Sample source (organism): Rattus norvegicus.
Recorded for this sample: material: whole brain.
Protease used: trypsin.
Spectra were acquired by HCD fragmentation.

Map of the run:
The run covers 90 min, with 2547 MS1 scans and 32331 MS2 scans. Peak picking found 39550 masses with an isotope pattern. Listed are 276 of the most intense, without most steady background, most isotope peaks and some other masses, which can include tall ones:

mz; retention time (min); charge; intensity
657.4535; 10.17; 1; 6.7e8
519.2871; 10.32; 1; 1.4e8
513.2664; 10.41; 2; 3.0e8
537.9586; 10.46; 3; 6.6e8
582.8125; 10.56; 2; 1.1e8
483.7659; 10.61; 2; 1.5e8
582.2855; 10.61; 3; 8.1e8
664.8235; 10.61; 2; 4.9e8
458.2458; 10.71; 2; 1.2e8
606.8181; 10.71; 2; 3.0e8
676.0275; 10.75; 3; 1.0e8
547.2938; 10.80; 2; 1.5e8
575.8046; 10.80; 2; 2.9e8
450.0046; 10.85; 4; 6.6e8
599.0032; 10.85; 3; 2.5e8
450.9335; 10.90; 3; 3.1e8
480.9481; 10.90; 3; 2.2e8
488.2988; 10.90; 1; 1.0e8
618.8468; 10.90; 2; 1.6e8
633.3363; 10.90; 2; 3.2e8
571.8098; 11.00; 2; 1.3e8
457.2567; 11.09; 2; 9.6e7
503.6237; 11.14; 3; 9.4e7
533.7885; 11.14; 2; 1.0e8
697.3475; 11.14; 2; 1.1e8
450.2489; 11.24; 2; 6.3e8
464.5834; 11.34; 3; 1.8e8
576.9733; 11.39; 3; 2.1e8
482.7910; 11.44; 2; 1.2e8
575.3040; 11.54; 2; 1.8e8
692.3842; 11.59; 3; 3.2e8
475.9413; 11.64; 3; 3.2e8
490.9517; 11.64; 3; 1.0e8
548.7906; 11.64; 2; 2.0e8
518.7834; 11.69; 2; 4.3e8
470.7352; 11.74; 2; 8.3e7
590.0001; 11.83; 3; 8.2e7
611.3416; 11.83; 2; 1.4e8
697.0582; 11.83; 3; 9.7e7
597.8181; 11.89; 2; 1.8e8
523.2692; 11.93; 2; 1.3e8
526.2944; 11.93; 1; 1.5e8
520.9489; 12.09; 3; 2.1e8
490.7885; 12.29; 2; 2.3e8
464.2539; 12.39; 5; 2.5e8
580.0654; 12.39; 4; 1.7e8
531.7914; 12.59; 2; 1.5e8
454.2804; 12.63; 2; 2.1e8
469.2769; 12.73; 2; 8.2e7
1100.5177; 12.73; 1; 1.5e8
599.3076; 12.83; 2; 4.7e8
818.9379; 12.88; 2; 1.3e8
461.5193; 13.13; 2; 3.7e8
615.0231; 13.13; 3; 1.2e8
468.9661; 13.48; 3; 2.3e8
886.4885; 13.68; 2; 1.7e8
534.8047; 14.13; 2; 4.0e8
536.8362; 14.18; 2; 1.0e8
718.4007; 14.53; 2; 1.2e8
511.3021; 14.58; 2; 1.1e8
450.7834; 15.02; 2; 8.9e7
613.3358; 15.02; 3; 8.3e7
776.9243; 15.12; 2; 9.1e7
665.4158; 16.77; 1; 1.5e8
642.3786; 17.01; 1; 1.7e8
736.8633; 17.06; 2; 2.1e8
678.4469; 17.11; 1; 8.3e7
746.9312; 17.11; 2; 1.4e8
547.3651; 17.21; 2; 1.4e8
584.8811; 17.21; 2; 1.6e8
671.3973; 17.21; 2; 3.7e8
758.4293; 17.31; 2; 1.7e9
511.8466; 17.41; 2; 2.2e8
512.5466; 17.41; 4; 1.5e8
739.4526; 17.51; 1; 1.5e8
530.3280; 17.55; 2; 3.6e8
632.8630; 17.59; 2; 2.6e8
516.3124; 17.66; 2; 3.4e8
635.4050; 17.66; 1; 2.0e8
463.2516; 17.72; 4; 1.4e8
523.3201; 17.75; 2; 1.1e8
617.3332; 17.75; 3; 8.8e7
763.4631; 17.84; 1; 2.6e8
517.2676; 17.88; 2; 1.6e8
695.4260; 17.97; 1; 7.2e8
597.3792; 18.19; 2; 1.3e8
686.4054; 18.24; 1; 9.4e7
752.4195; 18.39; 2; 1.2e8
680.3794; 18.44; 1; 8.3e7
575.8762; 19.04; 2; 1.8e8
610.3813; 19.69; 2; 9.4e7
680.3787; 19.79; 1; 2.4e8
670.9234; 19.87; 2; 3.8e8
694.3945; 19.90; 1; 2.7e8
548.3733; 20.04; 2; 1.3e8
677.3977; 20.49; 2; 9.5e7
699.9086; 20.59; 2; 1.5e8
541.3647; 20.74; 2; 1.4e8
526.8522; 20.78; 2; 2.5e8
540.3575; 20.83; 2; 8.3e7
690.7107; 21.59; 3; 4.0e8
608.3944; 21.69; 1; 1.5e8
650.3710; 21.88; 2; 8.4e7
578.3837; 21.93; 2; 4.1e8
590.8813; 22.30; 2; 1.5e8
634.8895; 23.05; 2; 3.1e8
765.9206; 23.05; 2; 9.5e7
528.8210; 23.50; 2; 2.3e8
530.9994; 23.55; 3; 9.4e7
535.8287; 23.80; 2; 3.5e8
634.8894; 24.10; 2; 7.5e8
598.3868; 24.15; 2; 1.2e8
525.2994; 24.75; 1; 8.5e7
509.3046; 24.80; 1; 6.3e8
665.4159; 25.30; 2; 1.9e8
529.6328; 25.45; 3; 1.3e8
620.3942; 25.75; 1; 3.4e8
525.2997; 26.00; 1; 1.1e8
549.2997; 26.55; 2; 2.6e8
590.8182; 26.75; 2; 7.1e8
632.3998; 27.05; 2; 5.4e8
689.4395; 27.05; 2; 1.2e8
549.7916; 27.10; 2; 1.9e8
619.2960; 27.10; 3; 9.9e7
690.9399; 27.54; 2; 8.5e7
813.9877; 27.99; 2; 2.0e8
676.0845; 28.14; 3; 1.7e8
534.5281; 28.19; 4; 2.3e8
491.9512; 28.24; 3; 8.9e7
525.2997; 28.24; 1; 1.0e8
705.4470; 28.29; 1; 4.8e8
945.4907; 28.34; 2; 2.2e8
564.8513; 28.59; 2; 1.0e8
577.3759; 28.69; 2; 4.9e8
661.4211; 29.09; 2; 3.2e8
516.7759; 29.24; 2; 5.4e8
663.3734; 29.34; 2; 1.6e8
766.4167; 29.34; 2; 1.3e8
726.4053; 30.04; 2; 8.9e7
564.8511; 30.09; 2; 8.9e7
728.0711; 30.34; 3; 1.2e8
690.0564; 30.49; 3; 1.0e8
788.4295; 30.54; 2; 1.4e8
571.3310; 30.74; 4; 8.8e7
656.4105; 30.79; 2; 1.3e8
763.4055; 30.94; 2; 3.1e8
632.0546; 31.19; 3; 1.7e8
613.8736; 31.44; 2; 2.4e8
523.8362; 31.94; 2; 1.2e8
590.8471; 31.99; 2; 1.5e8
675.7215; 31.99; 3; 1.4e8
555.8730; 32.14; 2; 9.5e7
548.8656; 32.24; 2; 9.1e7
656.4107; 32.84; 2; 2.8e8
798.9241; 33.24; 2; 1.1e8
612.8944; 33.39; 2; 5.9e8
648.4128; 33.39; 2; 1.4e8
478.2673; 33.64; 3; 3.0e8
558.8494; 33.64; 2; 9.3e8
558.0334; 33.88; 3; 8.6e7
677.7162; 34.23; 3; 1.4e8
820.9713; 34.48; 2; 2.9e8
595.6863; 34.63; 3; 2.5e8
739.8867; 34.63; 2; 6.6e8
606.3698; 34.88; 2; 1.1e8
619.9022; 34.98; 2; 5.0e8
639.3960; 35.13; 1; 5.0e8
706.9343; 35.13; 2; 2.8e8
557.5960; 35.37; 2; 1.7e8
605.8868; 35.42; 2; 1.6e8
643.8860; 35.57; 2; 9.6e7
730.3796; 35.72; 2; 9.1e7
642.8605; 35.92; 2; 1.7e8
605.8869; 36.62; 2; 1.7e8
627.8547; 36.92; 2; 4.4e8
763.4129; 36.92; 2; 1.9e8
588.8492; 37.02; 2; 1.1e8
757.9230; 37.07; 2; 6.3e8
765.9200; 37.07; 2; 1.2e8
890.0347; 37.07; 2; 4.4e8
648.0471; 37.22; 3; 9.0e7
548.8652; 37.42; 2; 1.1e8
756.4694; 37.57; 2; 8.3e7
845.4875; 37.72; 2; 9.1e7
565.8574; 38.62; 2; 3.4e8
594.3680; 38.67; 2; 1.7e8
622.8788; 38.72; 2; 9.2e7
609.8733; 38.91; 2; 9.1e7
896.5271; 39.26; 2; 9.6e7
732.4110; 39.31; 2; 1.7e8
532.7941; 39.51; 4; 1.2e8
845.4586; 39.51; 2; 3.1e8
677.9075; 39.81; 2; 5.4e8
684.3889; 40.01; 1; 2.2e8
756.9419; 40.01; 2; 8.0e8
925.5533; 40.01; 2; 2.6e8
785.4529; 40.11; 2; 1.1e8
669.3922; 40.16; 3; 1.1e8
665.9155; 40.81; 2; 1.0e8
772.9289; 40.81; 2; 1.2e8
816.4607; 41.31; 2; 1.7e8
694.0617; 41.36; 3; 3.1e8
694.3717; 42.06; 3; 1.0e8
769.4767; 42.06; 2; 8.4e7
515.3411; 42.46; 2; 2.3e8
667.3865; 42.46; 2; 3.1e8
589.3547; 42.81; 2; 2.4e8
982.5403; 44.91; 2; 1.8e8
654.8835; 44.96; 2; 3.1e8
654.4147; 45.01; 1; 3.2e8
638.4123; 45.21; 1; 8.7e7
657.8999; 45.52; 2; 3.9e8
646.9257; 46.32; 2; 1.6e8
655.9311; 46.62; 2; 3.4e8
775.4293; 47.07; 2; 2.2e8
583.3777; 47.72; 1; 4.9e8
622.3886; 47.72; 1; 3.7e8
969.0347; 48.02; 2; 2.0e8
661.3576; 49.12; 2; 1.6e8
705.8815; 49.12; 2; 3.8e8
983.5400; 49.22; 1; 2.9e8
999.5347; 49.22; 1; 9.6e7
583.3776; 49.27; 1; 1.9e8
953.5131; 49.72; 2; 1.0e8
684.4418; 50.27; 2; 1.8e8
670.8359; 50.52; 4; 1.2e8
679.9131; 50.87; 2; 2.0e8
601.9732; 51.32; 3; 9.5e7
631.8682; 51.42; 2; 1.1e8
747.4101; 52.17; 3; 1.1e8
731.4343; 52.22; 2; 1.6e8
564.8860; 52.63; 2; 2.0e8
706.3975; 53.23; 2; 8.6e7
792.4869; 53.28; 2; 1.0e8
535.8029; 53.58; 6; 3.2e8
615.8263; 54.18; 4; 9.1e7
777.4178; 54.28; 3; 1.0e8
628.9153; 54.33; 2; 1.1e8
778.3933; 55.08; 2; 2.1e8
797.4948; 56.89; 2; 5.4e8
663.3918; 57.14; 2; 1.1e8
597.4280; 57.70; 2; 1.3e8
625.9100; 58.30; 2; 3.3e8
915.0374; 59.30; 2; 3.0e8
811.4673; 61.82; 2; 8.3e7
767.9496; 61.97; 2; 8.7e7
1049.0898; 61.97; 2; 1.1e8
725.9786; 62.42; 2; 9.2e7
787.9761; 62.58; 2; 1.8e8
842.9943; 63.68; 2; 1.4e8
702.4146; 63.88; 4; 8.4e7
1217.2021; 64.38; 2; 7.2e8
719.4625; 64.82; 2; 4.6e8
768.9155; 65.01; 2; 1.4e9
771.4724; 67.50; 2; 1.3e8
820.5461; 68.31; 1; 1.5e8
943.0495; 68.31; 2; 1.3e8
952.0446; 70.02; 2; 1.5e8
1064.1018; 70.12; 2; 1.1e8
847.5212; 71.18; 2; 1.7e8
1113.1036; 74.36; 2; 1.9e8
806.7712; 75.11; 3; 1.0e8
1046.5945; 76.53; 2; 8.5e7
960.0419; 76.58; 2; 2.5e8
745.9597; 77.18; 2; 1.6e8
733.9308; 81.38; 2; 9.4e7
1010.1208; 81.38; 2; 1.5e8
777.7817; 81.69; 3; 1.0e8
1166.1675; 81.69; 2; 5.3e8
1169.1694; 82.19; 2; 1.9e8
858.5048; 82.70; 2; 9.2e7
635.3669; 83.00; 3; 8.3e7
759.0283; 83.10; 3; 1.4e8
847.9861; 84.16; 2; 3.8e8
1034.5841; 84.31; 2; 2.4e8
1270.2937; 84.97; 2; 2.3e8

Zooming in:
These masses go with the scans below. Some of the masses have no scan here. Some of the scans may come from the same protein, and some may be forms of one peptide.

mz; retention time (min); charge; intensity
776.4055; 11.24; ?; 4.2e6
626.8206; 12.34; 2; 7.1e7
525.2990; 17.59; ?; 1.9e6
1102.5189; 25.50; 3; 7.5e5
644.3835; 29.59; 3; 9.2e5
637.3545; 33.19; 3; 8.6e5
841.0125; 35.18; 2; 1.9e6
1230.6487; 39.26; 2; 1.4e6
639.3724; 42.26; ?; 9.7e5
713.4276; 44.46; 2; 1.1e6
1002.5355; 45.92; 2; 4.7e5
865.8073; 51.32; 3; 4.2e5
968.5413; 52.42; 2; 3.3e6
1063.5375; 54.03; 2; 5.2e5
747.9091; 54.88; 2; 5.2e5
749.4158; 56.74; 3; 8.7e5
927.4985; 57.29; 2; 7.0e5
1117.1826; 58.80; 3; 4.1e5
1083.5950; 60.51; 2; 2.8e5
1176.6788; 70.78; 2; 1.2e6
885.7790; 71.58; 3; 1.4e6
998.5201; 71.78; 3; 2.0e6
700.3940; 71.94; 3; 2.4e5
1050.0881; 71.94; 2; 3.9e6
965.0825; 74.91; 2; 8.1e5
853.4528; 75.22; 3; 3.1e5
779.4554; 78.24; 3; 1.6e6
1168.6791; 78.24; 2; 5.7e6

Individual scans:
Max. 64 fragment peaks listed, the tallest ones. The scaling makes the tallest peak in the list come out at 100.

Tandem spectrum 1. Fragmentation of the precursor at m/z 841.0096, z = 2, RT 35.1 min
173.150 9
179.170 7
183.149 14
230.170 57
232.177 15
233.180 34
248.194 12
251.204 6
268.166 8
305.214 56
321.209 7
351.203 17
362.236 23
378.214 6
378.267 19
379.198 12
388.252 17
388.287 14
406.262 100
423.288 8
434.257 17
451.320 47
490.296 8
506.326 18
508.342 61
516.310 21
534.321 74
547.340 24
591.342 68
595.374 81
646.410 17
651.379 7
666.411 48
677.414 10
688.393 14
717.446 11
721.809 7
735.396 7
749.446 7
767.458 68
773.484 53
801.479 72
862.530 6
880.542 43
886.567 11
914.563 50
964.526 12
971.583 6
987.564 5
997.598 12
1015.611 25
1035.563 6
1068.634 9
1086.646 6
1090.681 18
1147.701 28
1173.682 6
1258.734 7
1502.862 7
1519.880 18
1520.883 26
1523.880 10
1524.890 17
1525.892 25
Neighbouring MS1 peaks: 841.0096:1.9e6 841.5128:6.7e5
Shortlist:
1) (+304.21)-TQGPILTASGK(+304.21) - 0.99
Fragment annotation:
406.262,b1
595.374,y3
534.321,b2
801.479,b5
767.458,y5
591.342,b3
508.342,y2
305.214,tag ion
773.484,a5
914.563,b6
666.411,y4
451.320,y1
880.542,y6
1147.701,y9
1015.611,b7
516.310,b2-18
378.267,a1
506.326,a2
1090.681,y8
688.393,b4
997.598,b7-18
886.567,a6
1068.634,b8-18
268.166,internal-GPI
749.446,y5-18
1258.734,y10-17
1173.682,b9
1086.646,b8
862.530,y6-18

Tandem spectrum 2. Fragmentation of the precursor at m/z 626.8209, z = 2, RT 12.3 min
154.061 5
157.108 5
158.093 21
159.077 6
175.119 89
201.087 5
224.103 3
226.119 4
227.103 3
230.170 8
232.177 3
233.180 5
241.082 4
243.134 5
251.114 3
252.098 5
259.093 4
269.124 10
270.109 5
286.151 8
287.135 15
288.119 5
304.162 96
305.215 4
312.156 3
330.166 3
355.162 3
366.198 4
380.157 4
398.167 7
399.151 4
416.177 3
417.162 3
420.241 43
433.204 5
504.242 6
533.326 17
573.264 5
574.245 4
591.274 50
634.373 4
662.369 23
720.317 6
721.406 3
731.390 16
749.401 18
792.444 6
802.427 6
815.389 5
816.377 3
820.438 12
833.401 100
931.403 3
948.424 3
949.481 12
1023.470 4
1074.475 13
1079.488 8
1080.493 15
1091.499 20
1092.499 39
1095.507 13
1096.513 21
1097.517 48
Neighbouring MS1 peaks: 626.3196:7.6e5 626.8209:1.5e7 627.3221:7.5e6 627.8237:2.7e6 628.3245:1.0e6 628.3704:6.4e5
Shortlist:
1) (+304.21)-DLESAEER - 0.99
Fragment annotation:
833.401,y7
304.162,y2
175.119,y1
591.274,y5
420.241,b1
662.369,b3
158.093,y1-17
749.401,b4
533.326,b2
731.390,b4-18
287.135,y2-17
820.438,b5
949.481,b6
286.151,y2-18
802.427,b5-18
504.242,y4
720.317,y6
159.077,internal-SA
792.444,a5
573.264,y5-18
157.108,y1-18
815.389,y7-18
433.204,y3
243.134,internal-LE
201.087,internal-AE
270.109,internal-ESA-18
288.119,internal-ESA
259.093,internal-EE
634.373,a3
574.245,y5-17
241.082,internal-EE-18
305.215,tag ion
721.406,a4
330.166,internal-LES
417.162,internal-ESAE
312.156,internal-LES-18
416.177,y3-17
816.377,y7-17

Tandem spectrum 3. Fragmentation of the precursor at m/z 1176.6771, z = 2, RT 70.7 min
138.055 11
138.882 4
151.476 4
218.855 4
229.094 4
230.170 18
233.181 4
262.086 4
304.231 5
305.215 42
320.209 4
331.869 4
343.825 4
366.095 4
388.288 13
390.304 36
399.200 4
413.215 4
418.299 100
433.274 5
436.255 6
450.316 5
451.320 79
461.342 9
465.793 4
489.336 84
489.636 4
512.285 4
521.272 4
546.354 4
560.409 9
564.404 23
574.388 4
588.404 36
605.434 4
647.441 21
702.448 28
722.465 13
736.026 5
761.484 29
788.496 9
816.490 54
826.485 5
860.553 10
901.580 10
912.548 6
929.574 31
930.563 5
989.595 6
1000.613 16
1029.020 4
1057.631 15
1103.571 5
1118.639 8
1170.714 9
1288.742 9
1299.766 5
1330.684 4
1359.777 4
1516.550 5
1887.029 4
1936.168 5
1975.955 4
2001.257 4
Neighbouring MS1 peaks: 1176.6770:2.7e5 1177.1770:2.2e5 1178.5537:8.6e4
Shortlist:
1) (+304.21)-LAVNNIAGIEEVNM(+15.99)IK(+304.21) - 0.99
Fragment annotation:
418.299,b1
489.336,b2
451.320,y1
816.490,b5
305.215,tag ion
588.404,b3
390.304,a1
929.574,b6
761.484,y4-64
702.448,b4
564.404,y2
647.441,y3-64
1000.613,b7
1057.631,b8
860.553,y5-64
901.580,a6
1288.742,y9-64
461.342,a2
788.496,a5
560.409,a3
1170.714,b9
1118.639,y7-64
989.595,y6-64
912.548,b6-17
1299.766,b10
1359.777,y10-64
399.200,internal-AVNN
262.086,internal-NM(+15.99)
413.215,internal-NNIA
229.094,internal-NN

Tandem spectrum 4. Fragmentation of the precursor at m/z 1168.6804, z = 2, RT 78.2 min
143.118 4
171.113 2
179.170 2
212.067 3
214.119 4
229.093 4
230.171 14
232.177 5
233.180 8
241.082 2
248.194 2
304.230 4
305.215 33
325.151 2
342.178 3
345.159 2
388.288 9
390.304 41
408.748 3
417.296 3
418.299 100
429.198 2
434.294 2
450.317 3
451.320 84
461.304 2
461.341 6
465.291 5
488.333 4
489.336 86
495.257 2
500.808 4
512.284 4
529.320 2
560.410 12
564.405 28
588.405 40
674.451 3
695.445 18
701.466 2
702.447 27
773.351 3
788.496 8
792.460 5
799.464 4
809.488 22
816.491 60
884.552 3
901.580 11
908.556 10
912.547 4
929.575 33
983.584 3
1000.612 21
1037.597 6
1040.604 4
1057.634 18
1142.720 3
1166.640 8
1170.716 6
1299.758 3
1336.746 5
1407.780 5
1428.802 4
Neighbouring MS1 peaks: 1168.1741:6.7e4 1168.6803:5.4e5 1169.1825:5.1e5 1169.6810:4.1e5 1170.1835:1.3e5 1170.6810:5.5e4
Relative to scan 3, the neutral mass is about 15.99 Da lighter. Shared peaks include scan 3's b5, b6, b7, b8, b9, b10, y1 and y2.
Shortlist:
1) (+304.21)-LAVNNIAGIEEVNMIK(+304.21) - 0.99
Fragment annotation:
418.299,b1
489.336,b2
451.320,y1
816.491,b5
390.304,a1
588.405,b3
929.575,b6
305.215,tag ion
564.405,y2
702.447,b4
809.488,y4
1000.612,b7
695.445,y3
1057.634,b8
560.410,a3
901.580,a6
908.556,y5
788.496,a5
1166.640,y7
461.341,a2
1170.716,b9
1037.597,y6
792.460,y4-17
1336.746,y9
1407.780,y10
229.093,internal-NN
214.119,internal-VN
799.464,b5-17
1040.604,b8-17
912.547,b6-17
143.118,internal-AV-28
1428.802,b11
674.451,a4
1142.720,a9
1299.758,b10
983.584,b7-17
342.178,internal-NNI
171.113,internal-AV
429.198,internal-GIEE
345.159,internal-VNM
434.294,y1-17

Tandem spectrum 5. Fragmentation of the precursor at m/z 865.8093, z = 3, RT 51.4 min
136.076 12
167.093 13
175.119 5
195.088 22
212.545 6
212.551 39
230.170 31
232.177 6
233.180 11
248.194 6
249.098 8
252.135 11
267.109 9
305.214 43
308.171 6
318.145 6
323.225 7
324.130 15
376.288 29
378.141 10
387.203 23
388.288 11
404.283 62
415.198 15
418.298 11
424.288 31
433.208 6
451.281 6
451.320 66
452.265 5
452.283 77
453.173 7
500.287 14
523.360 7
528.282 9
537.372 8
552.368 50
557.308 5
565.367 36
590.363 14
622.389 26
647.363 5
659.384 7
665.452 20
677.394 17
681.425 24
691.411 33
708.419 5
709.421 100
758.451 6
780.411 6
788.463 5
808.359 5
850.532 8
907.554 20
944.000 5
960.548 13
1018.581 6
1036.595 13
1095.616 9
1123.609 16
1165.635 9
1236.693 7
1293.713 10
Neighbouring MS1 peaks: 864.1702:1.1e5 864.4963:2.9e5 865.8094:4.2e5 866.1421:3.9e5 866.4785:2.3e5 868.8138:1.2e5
Shortlist:
1) (+304.21)-FIGSPPGYIGHEEGGQLTK(+304.21) - 0.99
Fragment annotation:
709.421,b4
452.283,b1
451.320,y1
552.368,y2
305.214,tag ion
565.367,b2
691.411,b4-18
424.288,a1
622.389,b3
681.425,a4
195.088,internal-GH
907.554,y6
665.452,y3
1123.609,b8
324.130,internal-GHE
415.198,internal-PPGY
167.093,internal-GH-28
1036.595,y7
960.548,b7
136.076,Y immonium
252.135,internal-PPG
1293.713,b10
1165.635,y8
1095.616,a8
267.109,internal-HE
528.282,internal-PPGYI
537.372,a2
850.532,y5
249.098,internal-HE-18
453.173,internal-GHEE
1236.693,b9
318.145,internal-PGY
780.411,b12(2+)
1018.581,y7-18
308.171,internal-IGH
944.000,y15(2+)
788.463,b5-18

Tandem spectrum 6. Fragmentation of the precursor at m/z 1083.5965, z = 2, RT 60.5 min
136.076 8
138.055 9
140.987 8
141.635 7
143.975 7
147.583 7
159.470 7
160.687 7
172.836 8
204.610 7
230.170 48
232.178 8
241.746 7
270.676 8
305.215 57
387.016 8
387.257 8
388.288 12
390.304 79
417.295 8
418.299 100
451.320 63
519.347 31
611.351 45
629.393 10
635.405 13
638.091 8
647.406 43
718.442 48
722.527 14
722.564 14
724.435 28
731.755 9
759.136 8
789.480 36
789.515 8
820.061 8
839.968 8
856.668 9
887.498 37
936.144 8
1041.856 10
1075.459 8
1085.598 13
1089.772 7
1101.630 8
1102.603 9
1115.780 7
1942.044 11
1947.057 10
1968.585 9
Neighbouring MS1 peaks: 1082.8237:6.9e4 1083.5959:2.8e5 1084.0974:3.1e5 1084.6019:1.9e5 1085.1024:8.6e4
Shortlist:
1) (+304.21)-ITQAAM(+15.99)ETIYLC(+57.02)K(+304.21) - 0.99
Fragment annotation:
418.299,b1
390.304,a1
451.320,y1
305.215,tag ion
718.442,b4
611.351,y2
647.406,b3
887.498,y4
789.480,b5
519.347,b2
724.435,y3
629.393,b3-18
1102.603,b8-64
1101.630,y6
136.076,Y immonium

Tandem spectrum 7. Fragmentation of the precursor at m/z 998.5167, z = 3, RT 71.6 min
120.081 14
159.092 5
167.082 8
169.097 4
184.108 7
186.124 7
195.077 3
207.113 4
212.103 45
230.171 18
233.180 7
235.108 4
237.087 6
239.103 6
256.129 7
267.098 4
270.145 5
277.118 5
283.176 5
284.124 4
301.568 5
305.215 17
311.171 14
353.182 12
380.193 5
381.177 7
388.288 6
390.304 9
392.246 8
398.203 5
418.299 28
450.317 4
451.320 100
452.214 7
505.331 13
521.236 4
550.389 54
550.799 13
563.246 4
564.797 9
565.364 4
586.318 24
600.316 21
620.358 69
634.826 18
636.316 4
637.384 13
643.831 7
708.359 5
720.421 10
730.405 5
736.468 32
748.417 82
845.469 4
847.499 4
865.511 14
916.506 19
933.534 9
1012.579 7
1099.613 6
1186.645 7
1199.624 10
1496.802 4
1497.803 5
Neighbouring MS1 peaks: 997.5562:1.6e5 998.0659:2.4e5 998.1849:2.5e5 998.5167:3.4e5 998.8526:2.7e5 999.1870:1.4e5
Shortlist:
1) (+304.21)-LSDQPAM(+15.99)EASFPNVSSFEWVK(+304.21) - 0.99
Fragment annotation:
451.320,y1
748.417,b4
620.358,b3
550.389,y2
212.103,internal-PN
736.468,y3
418.299,b1
916.506,b6
305.215,tag ion
311.171,internal-PNV
120.081,F immonium
865.511,y4
505.331,b2
720.421,a4
1199.624,b9-64
390.304,a1
1186.645,y7
184.108,internal-PN-28
1012.579,y5
1099.613,y6
159.092,W immonium
398.203,internal-PNVS
1497.803,y10 M+1
730.405,b4-18
277.118,internal-FE
845.469,b5
847.499,y4-18
169.097,internal-PA
207.113,internal-SF-28
1496.802,y10
235.108,internal-SF

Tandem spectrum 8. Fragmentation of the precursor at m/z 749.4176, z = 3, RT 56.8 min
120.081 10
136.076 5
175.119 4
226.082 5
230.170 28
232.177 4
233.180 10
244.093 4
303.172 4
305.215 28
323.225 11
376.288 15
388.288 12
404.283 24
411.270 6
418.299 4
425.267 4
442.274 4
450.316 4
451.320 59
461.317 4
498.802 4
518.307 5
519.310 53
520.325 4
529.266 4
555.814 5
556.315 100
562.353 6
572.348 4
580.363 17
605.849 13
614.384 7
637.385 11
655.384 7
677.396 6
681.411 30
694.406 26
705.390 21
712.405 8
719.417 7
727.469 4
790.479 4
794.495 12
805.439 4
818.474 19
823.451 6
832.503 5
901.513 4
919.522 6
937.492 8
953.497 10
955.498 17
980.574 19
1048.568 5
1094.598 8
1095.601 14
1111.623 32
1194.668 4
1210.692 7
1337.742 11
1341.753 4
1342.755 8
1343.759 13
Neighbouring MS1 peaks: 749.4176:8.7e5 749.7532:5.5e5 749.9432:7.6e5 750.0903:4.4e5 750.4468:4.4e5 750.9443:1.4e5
Shortlist:
1) (+304.21)-RQFIFDVVNEGGEK(+304.21) - 0.99
Fragment annotation:
556.315,b6(2+)
451.320,y1
1111.623,b6
305.215,tag ion
694.406,y4
580.363,y2
605.849,b7(2+)
637.385,y3
120.081,F immonium
937.492,y6
712.405,b9(2+)
1094.598,b6-17
719.417,b3-17
1210.692,b7
655.384,b8(2+)
823.451,y5
562.353,y2-18
226.082,internal-NE-18
832.503,b4-17
805.439,b11(2+)
572.348,b2-17
461.317,b1
244.093,internal-NE
425.267,b4(2+)
498.802,b5(2+)

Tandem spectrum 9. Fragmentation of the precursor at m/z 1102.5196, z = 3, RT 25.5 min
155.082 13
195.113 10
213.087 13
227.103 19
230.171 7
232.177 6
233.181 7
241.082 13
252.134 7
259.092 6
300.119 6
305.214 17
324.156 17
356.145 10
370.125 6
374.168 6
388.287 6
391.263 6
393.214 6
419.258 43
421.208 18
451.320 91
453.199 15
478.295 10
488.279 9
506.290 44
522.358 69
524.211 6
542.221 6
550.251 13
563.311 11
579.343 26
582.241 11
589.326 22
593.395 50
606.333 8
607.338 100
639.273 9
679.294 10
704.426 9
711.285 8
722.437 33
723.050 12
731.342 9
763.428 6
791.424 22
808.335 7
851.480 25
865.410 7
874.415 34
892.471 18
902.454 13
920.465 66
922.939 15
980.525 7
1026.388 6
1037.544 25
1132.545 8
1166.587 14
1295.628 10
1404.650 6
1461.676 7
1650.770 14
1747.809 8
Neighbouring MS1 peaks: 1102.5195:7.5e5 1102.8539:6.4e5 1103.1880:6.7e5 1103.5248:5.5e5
Shortlist:
1) (+304.21)-NSTPSEPDSGQGPPPEEEEGEEEAAK(+304.21) - 0.99
Fragment annotation:
607.338,b3
451.320,y1
522.358,y2
920.465,b6
593.395,y3
506.290,b2
419.258,b1
874.415,y13(2+)
722.437,y4
579.343,a3
851.480,y5
1037.544,y7
791.424,b5
589.326,b3-18
227.103,internal-EP
421.208,internal-PPPE
892.471,a6
305.214,tag ion
324.156,internal-PPE
453.199,internal-PPEE
922.939,y14(2+)
1166.587,y8
1650.770,y12
213.087,internal-PD
241.082,internal-EE-18
155.082,internal-GP
550.251,internal-PPPEE
902.454,b6-18
582.241,internal-PPEEE
195.113,internal-PP
356.145,internal-PEE
679.294,internal-PPPEEE
478.295,a2
1295.628,y9
704.426,y4-18
488.279,b2-18
1747.809,y13
1132.545,b8
711.285,internal-PPEEEE
1461.676,b12
980.525,y6
252.134,internal-GPP
865.410,y13-18(2+)
542.221,internal-PDSGQG
1404.650,b11
391.263,a1
259.092,internal-EE
300.119,internal-PDS
763.428,a5

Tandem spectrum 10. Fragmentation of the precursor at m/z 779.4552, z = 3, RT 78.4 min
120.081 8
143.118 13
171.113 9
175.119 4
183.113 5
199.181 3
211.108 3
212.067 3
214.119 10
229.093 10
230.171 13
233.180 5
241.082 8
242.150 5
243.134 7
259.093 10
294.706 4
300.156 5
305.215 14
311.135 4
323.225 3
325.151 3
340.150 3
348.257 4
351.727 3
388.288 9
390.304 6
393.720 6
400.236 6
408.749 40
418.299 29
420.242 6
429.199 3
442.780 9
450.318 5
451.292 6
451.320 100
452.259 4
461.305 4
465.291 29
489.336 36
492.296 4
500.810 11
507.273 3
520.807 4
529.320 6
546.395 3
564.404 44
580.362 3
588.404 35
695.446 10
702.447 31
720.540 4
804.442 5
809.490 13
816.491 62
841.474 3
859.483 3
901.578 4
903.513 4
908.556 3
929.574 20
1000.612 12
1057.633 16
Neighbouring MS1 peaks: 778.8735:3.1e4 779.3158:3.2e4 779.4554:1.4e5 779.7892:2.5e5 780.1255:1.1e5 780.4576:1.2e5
The same neutral mass as scan 4, in a different charge state and at about the same time. The peaks in common include that scan's b6, b7, b8, y1, y2, y3, y4 and y5.
Shortlist:
1) (+304.21)-LAVNNIAGIEEVNMIK(+304.21) - 0.99
Fragment annotation:
451.320,y1
816.491,b5
564.404,y2
489.336,b2
588.404,b3
702.447,b4
418.299,b1
929.574,b6
1057.633,b8
305.215,tag ion
809.490,y4
143.118,internal-AV-28
1000.612,b7
229.093,internal-NN
259.093,internal-EE
695.446,y3
214.119,internal-VN
171.113,internal-AV
241.082,internal-EE-18
243.134,internal-IE
390.304,a1
300.156,internal-GIE
242.150,internal-IAG
901.578,a6
546.395,y2-18
908.556,y5
429.199,internal-GIEE

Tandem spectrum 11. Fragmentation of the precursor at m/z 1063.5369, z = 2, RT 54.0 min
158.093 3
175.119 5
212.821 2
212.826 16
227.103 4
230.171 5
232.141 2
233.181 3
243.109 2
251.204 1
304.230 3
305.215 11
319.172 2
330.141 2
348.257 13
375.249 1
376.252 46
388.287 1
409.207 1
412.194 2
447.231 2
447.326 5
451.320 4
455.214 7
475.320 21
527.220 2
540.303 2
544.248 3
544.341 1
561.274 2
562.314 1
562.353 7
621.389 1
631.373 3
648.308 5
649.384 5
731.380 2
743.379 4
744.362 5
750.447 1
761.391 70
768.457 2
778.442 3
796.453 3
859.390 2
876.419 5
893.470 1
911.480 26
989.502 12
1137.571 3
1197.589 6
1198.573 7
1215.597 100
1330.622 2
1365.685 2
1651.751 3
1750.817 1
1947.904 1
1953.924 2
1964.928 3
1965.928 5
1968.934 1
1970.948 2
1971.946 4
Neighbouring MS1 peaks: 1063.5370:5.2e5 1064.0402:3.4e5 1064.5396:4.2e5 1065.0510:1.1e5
Shortlist:
1) (+304.21)-AVSSFDPEIDLSNQSGR - 0.99
Fragment annotation:
1215.597,y11
761.391,y7
376.252,b1
911.480,b6
475.320,b2
348.257,a1
989.502,y9
305.215,tag ion
562.353,b3
1198.573,y11-17
455.214,internal-DPEI
1197.589,y11-18
648.308,y6
175.119,y1
649.384,b4
876.419,y8
447.326,a2
744.362,y7-17
743.379,y7-18
227.103,internal-PE
544.248,y5-17
1651.751,y15
158.093,y1-17
1137.571,b8
631.373,b4-18
778.442,b5-18
796.453,b5
768.457,a5
319.172,y3
232.141,y2
447.231,y4
1330.622,y12
330.141,internal-SNQ
243.109,internal-NQ
561.274,y5
1365.685,b10
859.390,y8-17
544.341,b3-18
621.389,a4
893.470,b6-18
1750.817,y16

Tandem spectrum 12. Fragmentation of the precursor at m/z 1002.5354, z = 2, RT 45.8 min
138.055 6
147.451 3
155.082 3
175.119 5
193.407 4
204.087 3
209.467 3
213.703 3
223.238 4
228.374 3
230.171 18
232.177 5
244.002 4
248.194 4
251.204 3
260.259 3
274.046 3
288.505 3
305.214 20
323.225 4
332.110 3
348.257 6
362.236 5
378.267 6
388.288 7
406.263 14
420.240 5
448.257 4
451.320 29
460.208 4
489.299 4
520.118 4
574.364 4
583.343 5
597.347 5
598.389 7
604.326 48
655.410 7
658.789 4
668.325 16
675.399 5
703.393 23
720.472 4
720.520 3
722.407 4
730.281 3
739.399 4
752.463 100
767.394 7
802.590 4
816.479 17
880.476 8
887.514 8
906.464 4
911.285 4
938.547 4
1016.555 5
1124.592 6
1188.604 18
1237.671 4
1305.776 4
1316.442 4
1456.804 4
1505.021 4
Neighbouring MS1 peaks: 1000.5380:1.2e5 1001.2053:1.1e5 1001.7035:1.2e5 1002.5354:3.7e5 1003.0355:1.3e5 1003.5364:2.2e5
Shortlist:
1) (+304.21)-TM(+15.99)DVIAEGDPGFK(+304.21) - 0.99
Fragment annotation:
752.463,y4
604.326,b3-64
451.320,y1
703.393,b4-64
305.214,tag ion
1188.604,b9-64
816.479,b5-64
668.325,b3
406.263,b1
887.514,b6-64
880.476,b5
598.389,y2
655.410,y3
767.394,b4
378.267,a1
1124.592,y8
1016.555,b7-64
1237.671,y9
739.399,a4
489.299,b2-64

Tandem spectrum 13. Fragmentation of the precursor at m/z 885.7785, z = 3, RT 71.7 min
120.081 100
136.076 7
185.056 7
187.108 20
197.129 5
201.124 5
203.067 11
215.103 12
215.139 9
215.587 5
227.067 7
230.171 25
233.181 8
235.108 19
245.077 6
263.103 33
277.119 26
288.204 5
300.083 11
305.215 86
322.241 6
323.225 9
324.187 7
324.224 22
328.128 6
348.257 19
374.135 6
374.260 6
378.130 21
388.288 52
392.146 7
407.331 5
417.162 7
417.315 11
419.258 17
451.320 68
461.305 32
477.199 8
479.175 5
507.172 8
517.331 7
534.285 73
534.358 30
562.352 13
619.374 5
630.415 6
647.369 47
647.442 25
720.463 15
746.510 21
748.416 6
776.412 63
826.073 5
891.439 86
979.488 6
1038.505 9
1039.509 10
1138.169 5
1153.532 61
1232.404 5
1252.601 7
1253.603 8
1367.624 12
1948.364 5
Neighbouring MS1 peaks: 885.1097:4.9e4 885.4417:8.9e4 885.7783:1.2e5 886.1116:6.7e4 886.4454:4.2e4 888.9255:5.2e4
Shortlist:
1) (+304.21)-NDLEDFDVDSDFEVLM(+15.99)K(+304.21) - 0.90
Fragment annotation:
120.081,F immonium
305.215,tag ion
891.439,b5
534.285,b2
451.320,y1
776.412,b4
1153.532,b7
647.369,b3
263.103,internal-DF
534.358,y2-64
277.119,internal-FE
647.442,y3-64
746.510,y4-64
378.130,internal-DFD
187.108,internal-DV-28
235.108,internal-DF-28
419.258,b1
1367.624,b9
215.103,internal-DV
203.067,internal-DS
1039.509,b6 M+1
1038.505,b6
477.199,internal-DFDV
1253.603,b8 M+1
507.172,internal-EDFD
417.162,internal-DVDS
1252.601,b8
185.056,internal-DS-18
392.146,internal-EDF
227.067,internal-ED-18
245.077,internal-ED
748.416,a4
374.135,internal-EDF-18
619.374,a3
479.175,internal-SDFE

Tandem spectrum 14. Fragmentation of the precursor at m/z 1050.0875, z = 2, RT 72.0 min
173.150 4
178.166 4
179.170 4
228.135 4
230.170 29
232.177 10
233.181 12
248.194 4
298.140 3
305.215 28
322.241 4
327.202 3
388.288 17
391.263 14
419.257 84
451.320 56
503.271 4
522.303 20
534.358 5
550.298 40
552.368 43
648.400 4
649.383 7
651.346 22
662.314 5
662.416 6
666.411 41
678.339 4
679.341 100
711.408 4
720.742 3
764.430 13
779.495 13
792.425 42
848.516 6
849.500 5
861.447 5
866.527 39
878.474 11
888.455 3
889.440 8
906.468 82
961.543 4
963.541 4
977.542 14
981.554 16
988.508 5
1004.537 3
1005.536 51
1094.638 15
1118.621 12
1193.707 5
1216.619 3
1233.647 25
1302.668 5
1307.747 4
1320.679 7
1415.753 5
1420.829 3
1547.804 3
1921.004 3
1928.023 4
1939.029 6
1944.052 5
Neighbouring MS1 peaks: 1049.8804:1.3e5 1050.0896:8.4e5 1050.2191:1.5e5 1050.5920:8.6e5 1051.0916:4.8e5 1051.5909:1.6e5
Shortlist:
1) (+304.21)-NMELNVLDSLNTK(+304.21) - 0.99
Fragment annotation:
679.341,b3
419.257,b1
906.468,b5
451.320,y1
1005.536,b6
552.368,y2
792.425,b4
666.411,y3
550.298,b2
866.527,y5
305.215,tag ion
1233.647,b8
651.346,a3
522.303,a2
981.554,y6
1094.638,y7
391.263,a1
977.542,a6
764.430,a4
779.495,y4
1118.621,b7
878.474,a5
889.440,b5-17
649.383,y3-17
1320.679,b9
848.516,y5-18
988.508,b6-17
534.358,y2-18
1415.753,b10-18
1302.668,b9-18
1193.707,y8
662.314,b3-17
849.500,y5-17
648.400,y3-18
228.135,internal-LN
963.541,y6-18
1307.747,y9
1216.619,b8-17
888.455,b5-18
1420.829,y10
1547.804,b11
327.202,internal-LNV

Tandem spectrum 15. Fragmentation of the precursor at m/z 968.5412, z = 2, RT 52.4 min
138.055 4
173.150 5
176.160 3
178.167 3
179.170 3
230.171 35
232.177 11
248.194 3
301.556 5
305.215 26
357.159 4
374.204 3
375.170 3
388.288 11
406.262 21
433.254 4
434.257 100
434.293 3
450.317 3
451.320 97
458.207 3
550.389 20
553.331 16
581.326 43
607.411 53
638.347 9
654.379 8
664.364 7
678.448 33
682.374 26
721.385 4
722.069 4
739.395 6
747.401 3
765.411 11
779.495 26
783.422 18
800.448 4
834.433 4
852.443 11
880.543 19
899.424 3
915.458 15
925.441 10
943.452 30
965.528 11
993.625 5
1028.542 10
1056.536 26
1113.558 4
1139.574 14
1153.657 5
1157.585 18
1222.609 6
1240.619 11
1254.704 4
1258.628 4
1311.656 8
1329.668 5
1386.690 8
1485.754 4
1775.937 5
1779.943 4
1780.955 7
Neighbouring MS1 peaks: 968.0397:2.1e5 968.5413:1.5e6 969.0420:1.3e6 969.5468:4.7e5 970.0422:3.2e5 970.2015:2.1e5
Shortlist:
1) (+304.21)-EFTTC(+57.02)LTTAGVK(+304.21) - 0.99
Fragment annotation:
434.257,b1
451.320,y1
607.411,y3
581.326,b2
678.448,y4
943.452,b5
779.495,y5
305.215,tag ion
1056.536,b6
682.374,b3
406.262,a1
550.389,y2
880.543,y6
783.422,b4
1157.585,b7
553.331,a2
915.458,a5
1139.574,b7-18
1240.619,b8-18
765.411,b4-18
925.441,b5-18
1028.542,a6
1386.690,b10
654.379,a3
1311.656,b9-18
664.364,b3-18
993.625,y7
1329.668,b9
1153.657,y8
1258.628,b8
1254.704,y9
1485.754,b11
357.159,internal-TC(+57.02)L-18
375.170,internal-TC(+57.02)L
434.293,y1-17

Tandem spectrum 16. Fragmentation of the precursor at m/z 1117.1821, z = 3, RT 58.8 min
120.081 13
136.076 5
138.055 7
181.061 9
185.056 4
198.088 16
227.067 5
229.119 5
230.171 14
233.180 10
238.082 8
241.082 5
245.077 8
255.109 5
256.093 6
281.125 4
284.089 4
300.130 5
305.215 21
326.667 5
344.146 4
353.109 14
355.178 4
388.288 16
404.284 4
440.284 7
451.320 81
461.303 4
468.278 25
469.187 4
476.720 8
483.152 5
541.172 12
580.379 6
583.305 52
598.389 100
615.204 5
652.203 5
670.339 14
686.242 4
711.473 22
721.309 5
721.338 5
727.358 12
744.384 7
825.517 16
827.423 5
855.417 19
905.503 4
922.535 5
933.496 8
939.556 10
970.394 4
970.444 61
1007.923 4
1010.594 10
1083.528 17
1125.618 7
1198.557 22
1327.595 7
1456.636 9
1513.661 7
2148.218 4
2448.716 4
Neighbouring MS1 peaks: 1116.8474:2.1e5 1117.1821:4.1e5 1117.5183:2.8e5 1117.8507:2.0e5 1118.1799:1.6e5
Shortlist:
1) (+304.21)-YDSGQDLDEEGMNM(+15.99)GDFDANNIFK(+304.21) - 0.50
2) (+304.21)-YDSGQDLDEEGM(+15.99)NMGDFDANNIFK(+304.21) - 0.45
Localization is not certain.
Fragment annotation (best match):
598.389,y2
451.320,y1
970.444,b6
583.305,b2
468.278,b1
1198.557,b8
711.473,y3
305.215,tag ion
855.417,b5
1083.528,b7
825.517,y4
670.339,b3
120.081,F immonium
727.358,b4
939.556,y5
1010.594,y6
1456.636,b10
245.077,internal-DE
1513.661,b11
1327.595,b9
1125.618,y7
440.284,a1
580.379,y2-18
229.119,internal-DL
300.130,internal-ANN
136.076,Y immonium
227.067,internal-DE-18
827.423,a5
922.535,y5-17
344.146,internal-DLD

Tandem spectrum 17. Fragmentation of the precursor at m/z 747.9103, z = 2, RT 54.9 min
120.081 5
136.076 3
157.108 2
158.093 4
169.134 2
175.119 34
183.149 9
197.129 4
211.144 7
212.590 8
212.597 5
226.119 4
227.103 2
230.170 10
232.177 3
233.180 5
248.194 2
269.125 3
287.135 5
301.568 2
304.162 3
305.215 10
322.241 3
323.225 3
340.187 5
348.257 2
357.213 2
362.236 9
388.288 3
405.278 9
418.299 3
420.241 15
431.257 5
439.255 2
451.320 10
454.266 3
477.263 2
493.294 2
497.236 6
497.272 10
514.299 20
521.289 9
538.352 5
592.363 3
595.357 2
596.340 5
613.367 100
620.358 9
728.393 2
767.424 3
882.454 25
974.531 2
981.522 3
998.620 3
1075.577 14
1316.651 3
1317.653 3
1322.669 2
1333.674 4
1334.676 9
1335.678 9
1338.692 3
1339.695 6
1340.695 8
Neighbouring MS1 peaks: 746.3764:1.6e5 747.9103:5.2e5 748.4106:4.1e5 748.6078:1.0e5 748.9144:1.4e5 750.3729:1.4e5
Shortlist:
1) (+304.21)-DTVFDVPIER - 0.99
Fragment annotation:
613.367,y5
175.119,y1
882.454,b5
514.299,y4
420.241,b1
1075.577,y9
497.272,y4-17
305.215,tag ion
620.358,b3
521.289,b2
183.149,internal-PI-28
211.144,internal-PI
120.081,F immonium
596.340,y5-17
340.187,internal-PIE
287.135,y2-17
158.093,y1-17
197.129,internal-VP
767.424,b4
981.522,b6
304.162,y2
592.363,a3
439.255,internal-VPIE
595.357,y5-18
974.531,y8
157.108,y1-18
493.294,a2
169.134,internal-VP-28
728.393,y6

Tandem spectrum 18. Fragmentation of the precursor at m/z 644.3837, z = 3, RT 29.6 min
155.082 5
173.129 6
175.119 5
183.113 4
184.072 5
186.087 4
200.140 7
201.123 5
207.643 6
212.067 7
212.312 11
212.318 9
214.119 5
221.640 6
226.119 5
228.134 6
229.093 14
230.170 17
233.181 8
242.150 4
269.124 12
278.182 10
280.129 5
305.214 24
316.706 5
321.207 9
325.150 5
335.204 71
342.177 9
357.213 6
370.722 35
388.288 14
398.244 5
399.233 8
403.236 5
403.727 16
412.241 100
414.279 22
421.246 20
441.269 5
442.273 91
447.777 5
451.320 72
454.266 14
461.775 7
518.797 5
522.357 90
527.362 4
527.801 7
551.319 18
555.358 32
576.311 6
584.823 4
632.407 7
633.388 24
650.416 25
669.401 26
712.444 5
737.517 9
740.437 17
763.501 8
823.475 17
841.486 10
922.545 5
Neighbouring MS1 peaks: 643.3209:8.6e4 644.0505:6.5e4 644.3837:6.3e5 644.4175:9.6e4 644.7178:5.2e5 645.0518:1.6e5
Shortlist:
1) (+304.21)-HLNATVNNLQAK(+304.21) - 0.99
Fragment annotation:
412.241,b5-18(2+)
442.273,b1
522.357,y2
451.320,y1
335.204,b3(2+)
370.722,b4(2+)
555.358,b2
669.401,b3
650.416,y3
633.388,y3-17
305.214,tag ion
414.279,a1
421.246,b5(2+)
740.437,b4
823.475,b5-18
229.093,internal-NN
841.486,b5
278.182,b2(2+)
342.177,internal-NNL
763.501,y4
632.407,y3-18
200.140,internal-LN-28
527.801,b7(2+)
461.775,b6-18(2+)
221.640,b1(2+)
228.134,internal-LN
576.311,b8-17(2+)
173.129,internal-TV-28
922.545,b6-18
712.444,a4
214.119,internal-VN
201.123,internal-TV
518.797,b7-18(2+)
183.113,internal-TV-18
584.823,b8(2+)
242.150,internal-LQ
527.362,a2
186.087,internal-NA

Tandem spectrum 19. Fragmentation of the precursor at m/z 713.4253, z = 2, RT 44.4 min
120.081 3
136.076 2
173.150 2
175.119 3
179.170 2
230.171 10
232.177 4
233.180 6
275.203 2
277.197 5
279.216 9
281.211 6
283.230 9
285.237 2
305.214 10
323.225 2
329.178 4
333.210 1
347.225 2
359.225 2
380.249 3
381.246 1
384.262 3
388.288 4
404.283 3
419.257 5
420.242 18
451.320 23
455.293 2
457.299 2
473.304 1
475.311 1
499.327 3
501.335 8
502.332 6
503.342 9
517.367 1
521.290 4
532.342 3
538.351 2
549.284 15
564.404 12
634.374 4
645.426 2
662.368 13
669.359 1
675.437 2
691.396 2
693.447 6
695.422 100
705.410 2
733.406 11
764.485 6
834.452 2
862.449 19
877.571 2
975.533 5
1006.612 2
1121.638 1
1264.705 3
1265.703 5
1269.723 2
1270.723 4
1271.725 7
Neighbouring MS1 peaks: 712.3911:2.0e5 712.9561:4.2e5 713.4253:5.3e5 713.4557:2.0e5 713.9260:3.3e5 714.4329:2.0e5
Shortlist:
1) (+304.21)-DELAELK(+304.21) - 0.99
Fragment annotation:
451.320,y1
862.449,b5
420.242,b1
549.284,b2
662.368,b3
564.404,y2
733.406,b4
305.214,tag ion
764.485,y4
693.447,y3
975.533,b6
634.374,a3
521.290,a2
877.571,y5
834.452,a5
1006.612,y6
675.437,y3-18
705.410,a4

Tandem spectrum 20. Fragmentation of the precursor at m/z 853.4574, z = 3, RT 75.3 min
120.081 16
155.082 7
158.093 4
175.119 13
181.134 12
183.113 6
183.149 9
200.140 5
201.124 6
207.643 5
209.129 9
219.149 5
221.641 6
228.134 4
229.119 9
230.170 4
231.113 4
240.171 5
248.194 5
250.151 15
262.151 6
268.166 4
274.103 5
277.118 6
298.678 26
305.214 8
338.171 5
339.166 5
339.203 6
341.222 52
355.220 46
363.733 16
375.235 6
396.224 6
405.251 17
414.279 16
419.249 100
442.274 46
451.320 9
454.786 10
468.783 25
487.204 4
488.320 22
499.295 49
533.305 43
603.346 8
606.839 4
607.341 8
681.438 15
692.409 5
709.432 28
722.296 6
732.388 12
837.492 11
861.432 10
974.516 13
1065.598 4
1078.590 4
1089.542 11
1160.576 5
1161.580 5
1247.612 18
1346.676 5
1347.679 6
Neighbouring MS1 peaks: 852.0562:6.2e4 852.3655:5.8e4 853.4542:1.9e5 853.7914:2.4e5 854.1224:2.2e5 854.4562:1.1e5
Shortlist:
1) (+304.21)-HGPIQVEFVSADLEEDIISR - 0.90
Fragment annotation:
419.249,b5(2+)
499.295,b2
442.274,b1
355.220,b4(2+)
533.305,b7(2+)
709.432,b4
298.678,b3(2+)
468.783,b6(2+)
488.320,y4
1247.612,y11
414.279,a1
120.081,F immonium
250.151,b2(2+)
681.438,a4
175.119,y1
974.516,y8
732.388,y6
837.492,b5
1089.542,y9
861.432,y7
229.119,internal-VE
603.346,y5
305.214,tag ion
155.082,internal-GP
262.151,y2
277.118,internal-EF
201.124,internal-IS
339.203,internal-PIQ
183.113,internal-IS-18
1347.679,y12 M+1
375.235,y3
221.641,b1(2+)
396.224,internal-GPIQ
1161.580,y10 M+1
200.140,internal-QV-28
1160.576,y10
1346.676,y12
274.103,internal-SAD
228.134,internal-QV
1065.598,b7
268.166,internal-GPI
487.204,internal-DLEE
606.839,b8(2+)
158.093,y1-17

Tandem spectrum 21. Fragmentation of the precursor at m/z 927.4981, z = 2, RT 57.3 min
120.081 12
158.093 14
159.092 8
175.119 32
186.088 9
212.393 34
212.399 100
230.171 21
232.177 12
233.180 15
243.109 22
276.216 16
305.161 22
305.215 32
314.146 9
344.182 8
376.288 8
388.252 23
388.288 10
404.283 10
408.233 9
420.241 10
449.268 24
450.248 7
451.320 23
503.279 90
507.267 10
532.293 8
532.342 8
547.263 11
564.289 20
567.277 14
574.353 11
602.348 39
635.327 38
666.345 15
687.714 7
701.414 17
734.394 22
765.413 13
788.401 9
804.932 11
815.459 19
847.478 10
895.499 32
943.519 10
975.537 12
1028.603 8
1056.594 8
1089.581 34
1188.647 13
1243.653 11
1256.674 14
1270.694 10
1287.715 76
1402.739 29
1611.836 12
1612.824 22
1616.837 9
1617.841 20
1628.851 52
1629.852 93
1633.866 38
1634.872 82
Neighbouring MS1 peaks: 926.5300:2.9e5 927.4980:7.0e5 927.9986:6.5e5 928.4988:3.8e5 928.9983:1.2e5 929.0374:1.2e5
Shortlist:
1) (+304.21)-M(+15.99)DVVNQLVAGGQFR - 0.99
Fragment annotation:
503.279,b2-64
1287.715,y12
602.348,b3-64
635.327,y6
1089.581,y10
305.215,tag ion
175.119,y1
895.499,precursor-64(2+)
1402.739,y13
243.109,internal-GGQ
305.161,y2-17
734.394,y7
564.289,y5
815.459,b5-64
701.414,b4-64
666.345,b3
158.093,y1-17
567.277,b2
1188.647,y11
765.413,b4
975.537,y9
120.081,F immonium
547.263,y5-17
943.519,b6-64
507.267,y4
1270.694,y12-17
847.478,y8
186.088,internal-AGG
314.146,internal-AGGQ
1056.594,b7-64
450.248,y3

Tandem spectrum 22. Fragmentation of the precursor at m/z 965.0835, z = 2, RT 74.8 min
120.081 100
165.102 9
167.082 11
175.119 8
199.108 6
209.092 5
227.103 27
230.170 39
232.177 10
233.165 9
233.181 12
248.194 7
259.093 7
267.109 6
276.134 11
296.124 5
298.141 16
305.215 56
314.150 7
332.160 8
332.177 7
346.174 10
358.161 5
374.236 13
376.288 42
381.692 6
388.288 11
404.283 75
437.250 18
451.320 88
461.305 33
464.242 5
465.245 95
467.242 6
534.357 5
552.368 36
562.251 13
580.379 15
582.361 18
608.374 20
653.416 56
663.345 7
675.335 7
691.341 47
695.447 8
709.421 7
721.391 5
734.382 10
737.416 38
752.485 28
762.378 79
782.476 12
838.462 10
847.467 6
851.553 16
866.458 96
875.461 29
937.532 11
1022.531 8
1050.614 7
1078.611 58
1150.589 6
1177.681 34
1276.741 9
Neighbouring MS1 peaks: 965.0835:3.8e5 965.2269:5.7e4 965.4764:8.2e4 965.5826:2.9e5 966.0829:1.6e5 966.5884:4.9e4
Shortlist:
1) (+304.21)-VGFEEVIVVTTK(+304.21) - 0.99
Fragment annotation:
120.081,F immonium
866.458,b5
451.320,y1
404.283,b1
1078.611,b7
305.215,tag ion
653.416,y3
376.288,a1
737.416,b4
552.368,y2
1177.681,b8
461.305,b2
752.485,y4
608.374,b3
851.553,y5
580.379,a3
838.462,a5
1276.741,b9
1050.614,a7
709.421,a4
259.093,internal-EE
358.161,internal-EEV
534.357,y2-18

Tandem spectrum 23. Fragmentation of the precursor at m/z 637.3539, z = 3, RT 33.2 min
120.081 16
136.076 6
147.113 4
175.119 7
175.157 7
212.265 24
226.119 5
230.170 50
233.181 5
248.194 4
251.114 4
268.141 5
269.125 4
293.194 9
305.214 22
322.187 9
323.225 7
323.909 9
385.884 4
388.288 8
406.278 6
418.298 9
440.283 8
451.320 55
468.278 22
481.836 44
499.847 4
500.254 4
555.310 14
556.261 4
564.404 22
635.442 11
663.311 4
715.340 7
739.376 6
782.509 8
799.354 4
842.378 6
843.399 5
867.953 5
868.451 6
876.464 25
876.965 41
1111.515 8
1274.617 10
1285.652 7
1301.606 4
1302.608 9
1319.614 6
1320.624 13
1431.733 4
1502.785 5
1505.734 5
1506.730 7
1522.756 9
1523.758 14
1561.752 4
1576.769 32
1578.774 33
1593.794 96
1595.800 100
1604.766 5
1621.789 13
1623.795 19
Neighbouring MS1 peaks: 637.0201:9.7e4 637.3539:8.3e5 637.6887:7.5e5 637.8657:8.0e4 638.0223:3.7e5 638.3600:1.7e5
Shortlist:
1) (+304.21)-YSC(+57.02)QREFALK(+304.21) - 0.99
Fragment annotation:
451.320,y1
468.278,b1
564.404,y2
305.214,tag ion
120.081,F immonium
555.310,b2
635.442,y3
440.283,a1
1111.515,b6-17
782.509,y4
715.340,b3
136.076,Y immonium
843.399,b4
500.254,b5(2+)
556.261,b6-17(2+)

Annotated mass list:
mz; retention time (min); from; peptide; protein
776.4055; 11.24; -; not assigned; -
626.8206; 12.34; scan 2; (+304.21)-DLESAEER; Psmd3
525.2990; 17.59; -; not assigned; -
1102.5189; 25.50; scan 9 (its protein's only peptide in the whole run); (+304.21)-NSTPSEPDSGQGPPPEEEEGEEEAAK(+304.21); Hdgf (rests on one peptide)
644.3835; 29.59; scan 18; (+304.21)-HLNATVNNLQAK(+304.21); Rufy3
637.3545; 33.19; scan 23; (+304.21)-YSC(+57.02)QREFALK(+304.21); Cs
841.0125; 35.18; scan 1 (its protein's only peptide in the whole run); (+304.21)-TQGPILTASGK(+304.21); Strbp (rests on one peptide)
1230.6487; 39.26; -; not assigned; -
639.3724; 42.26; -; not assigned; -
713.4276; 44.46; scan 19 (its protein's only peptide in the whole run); (+304.21)-DELAELK(+304.21); Dock5 (rests on one peptide)
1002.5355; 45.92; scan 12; (+304.21)-TM(+15.99)DVIAEGDPGFK(+304.21); Fam114a2
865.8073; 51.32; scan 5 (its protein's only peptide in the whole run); (+304.21)-FIGSPPGYIGHEEGGQLTK(+304.21); Clpb (rests on one peptide)
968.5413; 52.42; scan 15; (+304.21)-EFTTC(+57.02)LTTAGVK(+304.21); Fam114a2
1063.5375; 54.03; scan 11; (+304.21)-AVSSFDPEIDLSNQSGR; Ptprm
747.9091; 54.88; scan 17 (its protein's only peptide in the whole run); (+304.21)-DTVFDVPIER; Bbox1 (rests on one peptide)
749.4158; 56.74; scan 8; (+304.21)-RQFIFDVVNEGGEK(+304.21); Ryr2
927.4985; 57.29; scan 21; (+304.21)-M(+15.99)DVVNQLVAGGQFR; Syp
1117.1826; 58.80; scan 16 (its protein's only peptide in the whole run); (+304.21)-YDSGQDLDEEGMNM(+15.99)GDFDANNIFK(+304.21) (site uncertain); Dnajc7 (rests on one peptide)
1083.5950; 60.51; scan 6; (+304.21)-ITQAAM(+15.99)ETIYLC(+57.02)K(+304.21); Rufy3
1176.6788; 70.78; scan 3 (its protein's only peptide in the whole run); (+304.21)-LAVNNIAGIEEVNM(+15.99)IK(+304.21); Btf3l4 (rests on one peptide)
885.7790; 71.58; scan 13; (+304.21)-NDLEDFDVDSDFEVLM(+15.99)K(+304.21); Ryr2
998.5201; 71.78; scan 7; (+304.21)-LSDQPAM(+15.99)EASFPNVSSFEWVK(+304.21); Prepl
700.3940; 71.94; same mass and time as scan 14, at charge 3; (+304.21)-NMELNVLDSLNTK(+304.21); Ap3d1
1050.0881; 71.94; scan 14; (+304.21)-NMELNVLDSLNTK(+304.21); Ap3d1
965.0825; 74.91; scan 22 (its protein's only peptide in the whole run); (+304.21)-VGFEEVIVVTTK(+304.21); Eif2b3 (rests on one peptide)
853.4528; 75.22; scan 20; (+304.21)-HGPIQVEFVSADLEEDIISR; Ptprm
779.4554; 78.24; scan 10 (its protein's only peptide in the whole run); (+304.21)-LAVNNIAGIEEVNMIK(+304.21); Btf3l4 (rests on one peptide)
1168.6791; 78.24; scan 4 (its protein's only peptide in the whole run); (+304.21)-LAVNNIAGIEEVNMIK(+304.21); Btf3l4 (rests on one peptide)

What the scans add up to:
- Scans 6 and 18: 2 peptides of Protein RUFY3 (Rufy3, Q5FVJ0). These scans cover residues 18-30 and 273-284 of its 469 residues.
- Scans 8 and 13: 2 peptides of Ryanodine receptor 2 (Ryr2, B0LPN4). These scans cover residues 1325-1341 and 4158-4171 of its 4955 residues.
- Scans 11 and 20: 2 peptides of protein-tyrosine-phosphatase (Ptprm, A0A0G2K8V0). These scans cover residues 522-538 and 1345-1364 of its 1490 residues.
- Scans 12 and 15: 2 peptides of Family with sequence similarity 114, member A2 (Fam114a2, A0ABK0LAK6). These scans cover residues 182-194 and 432-443 of its 499 residues.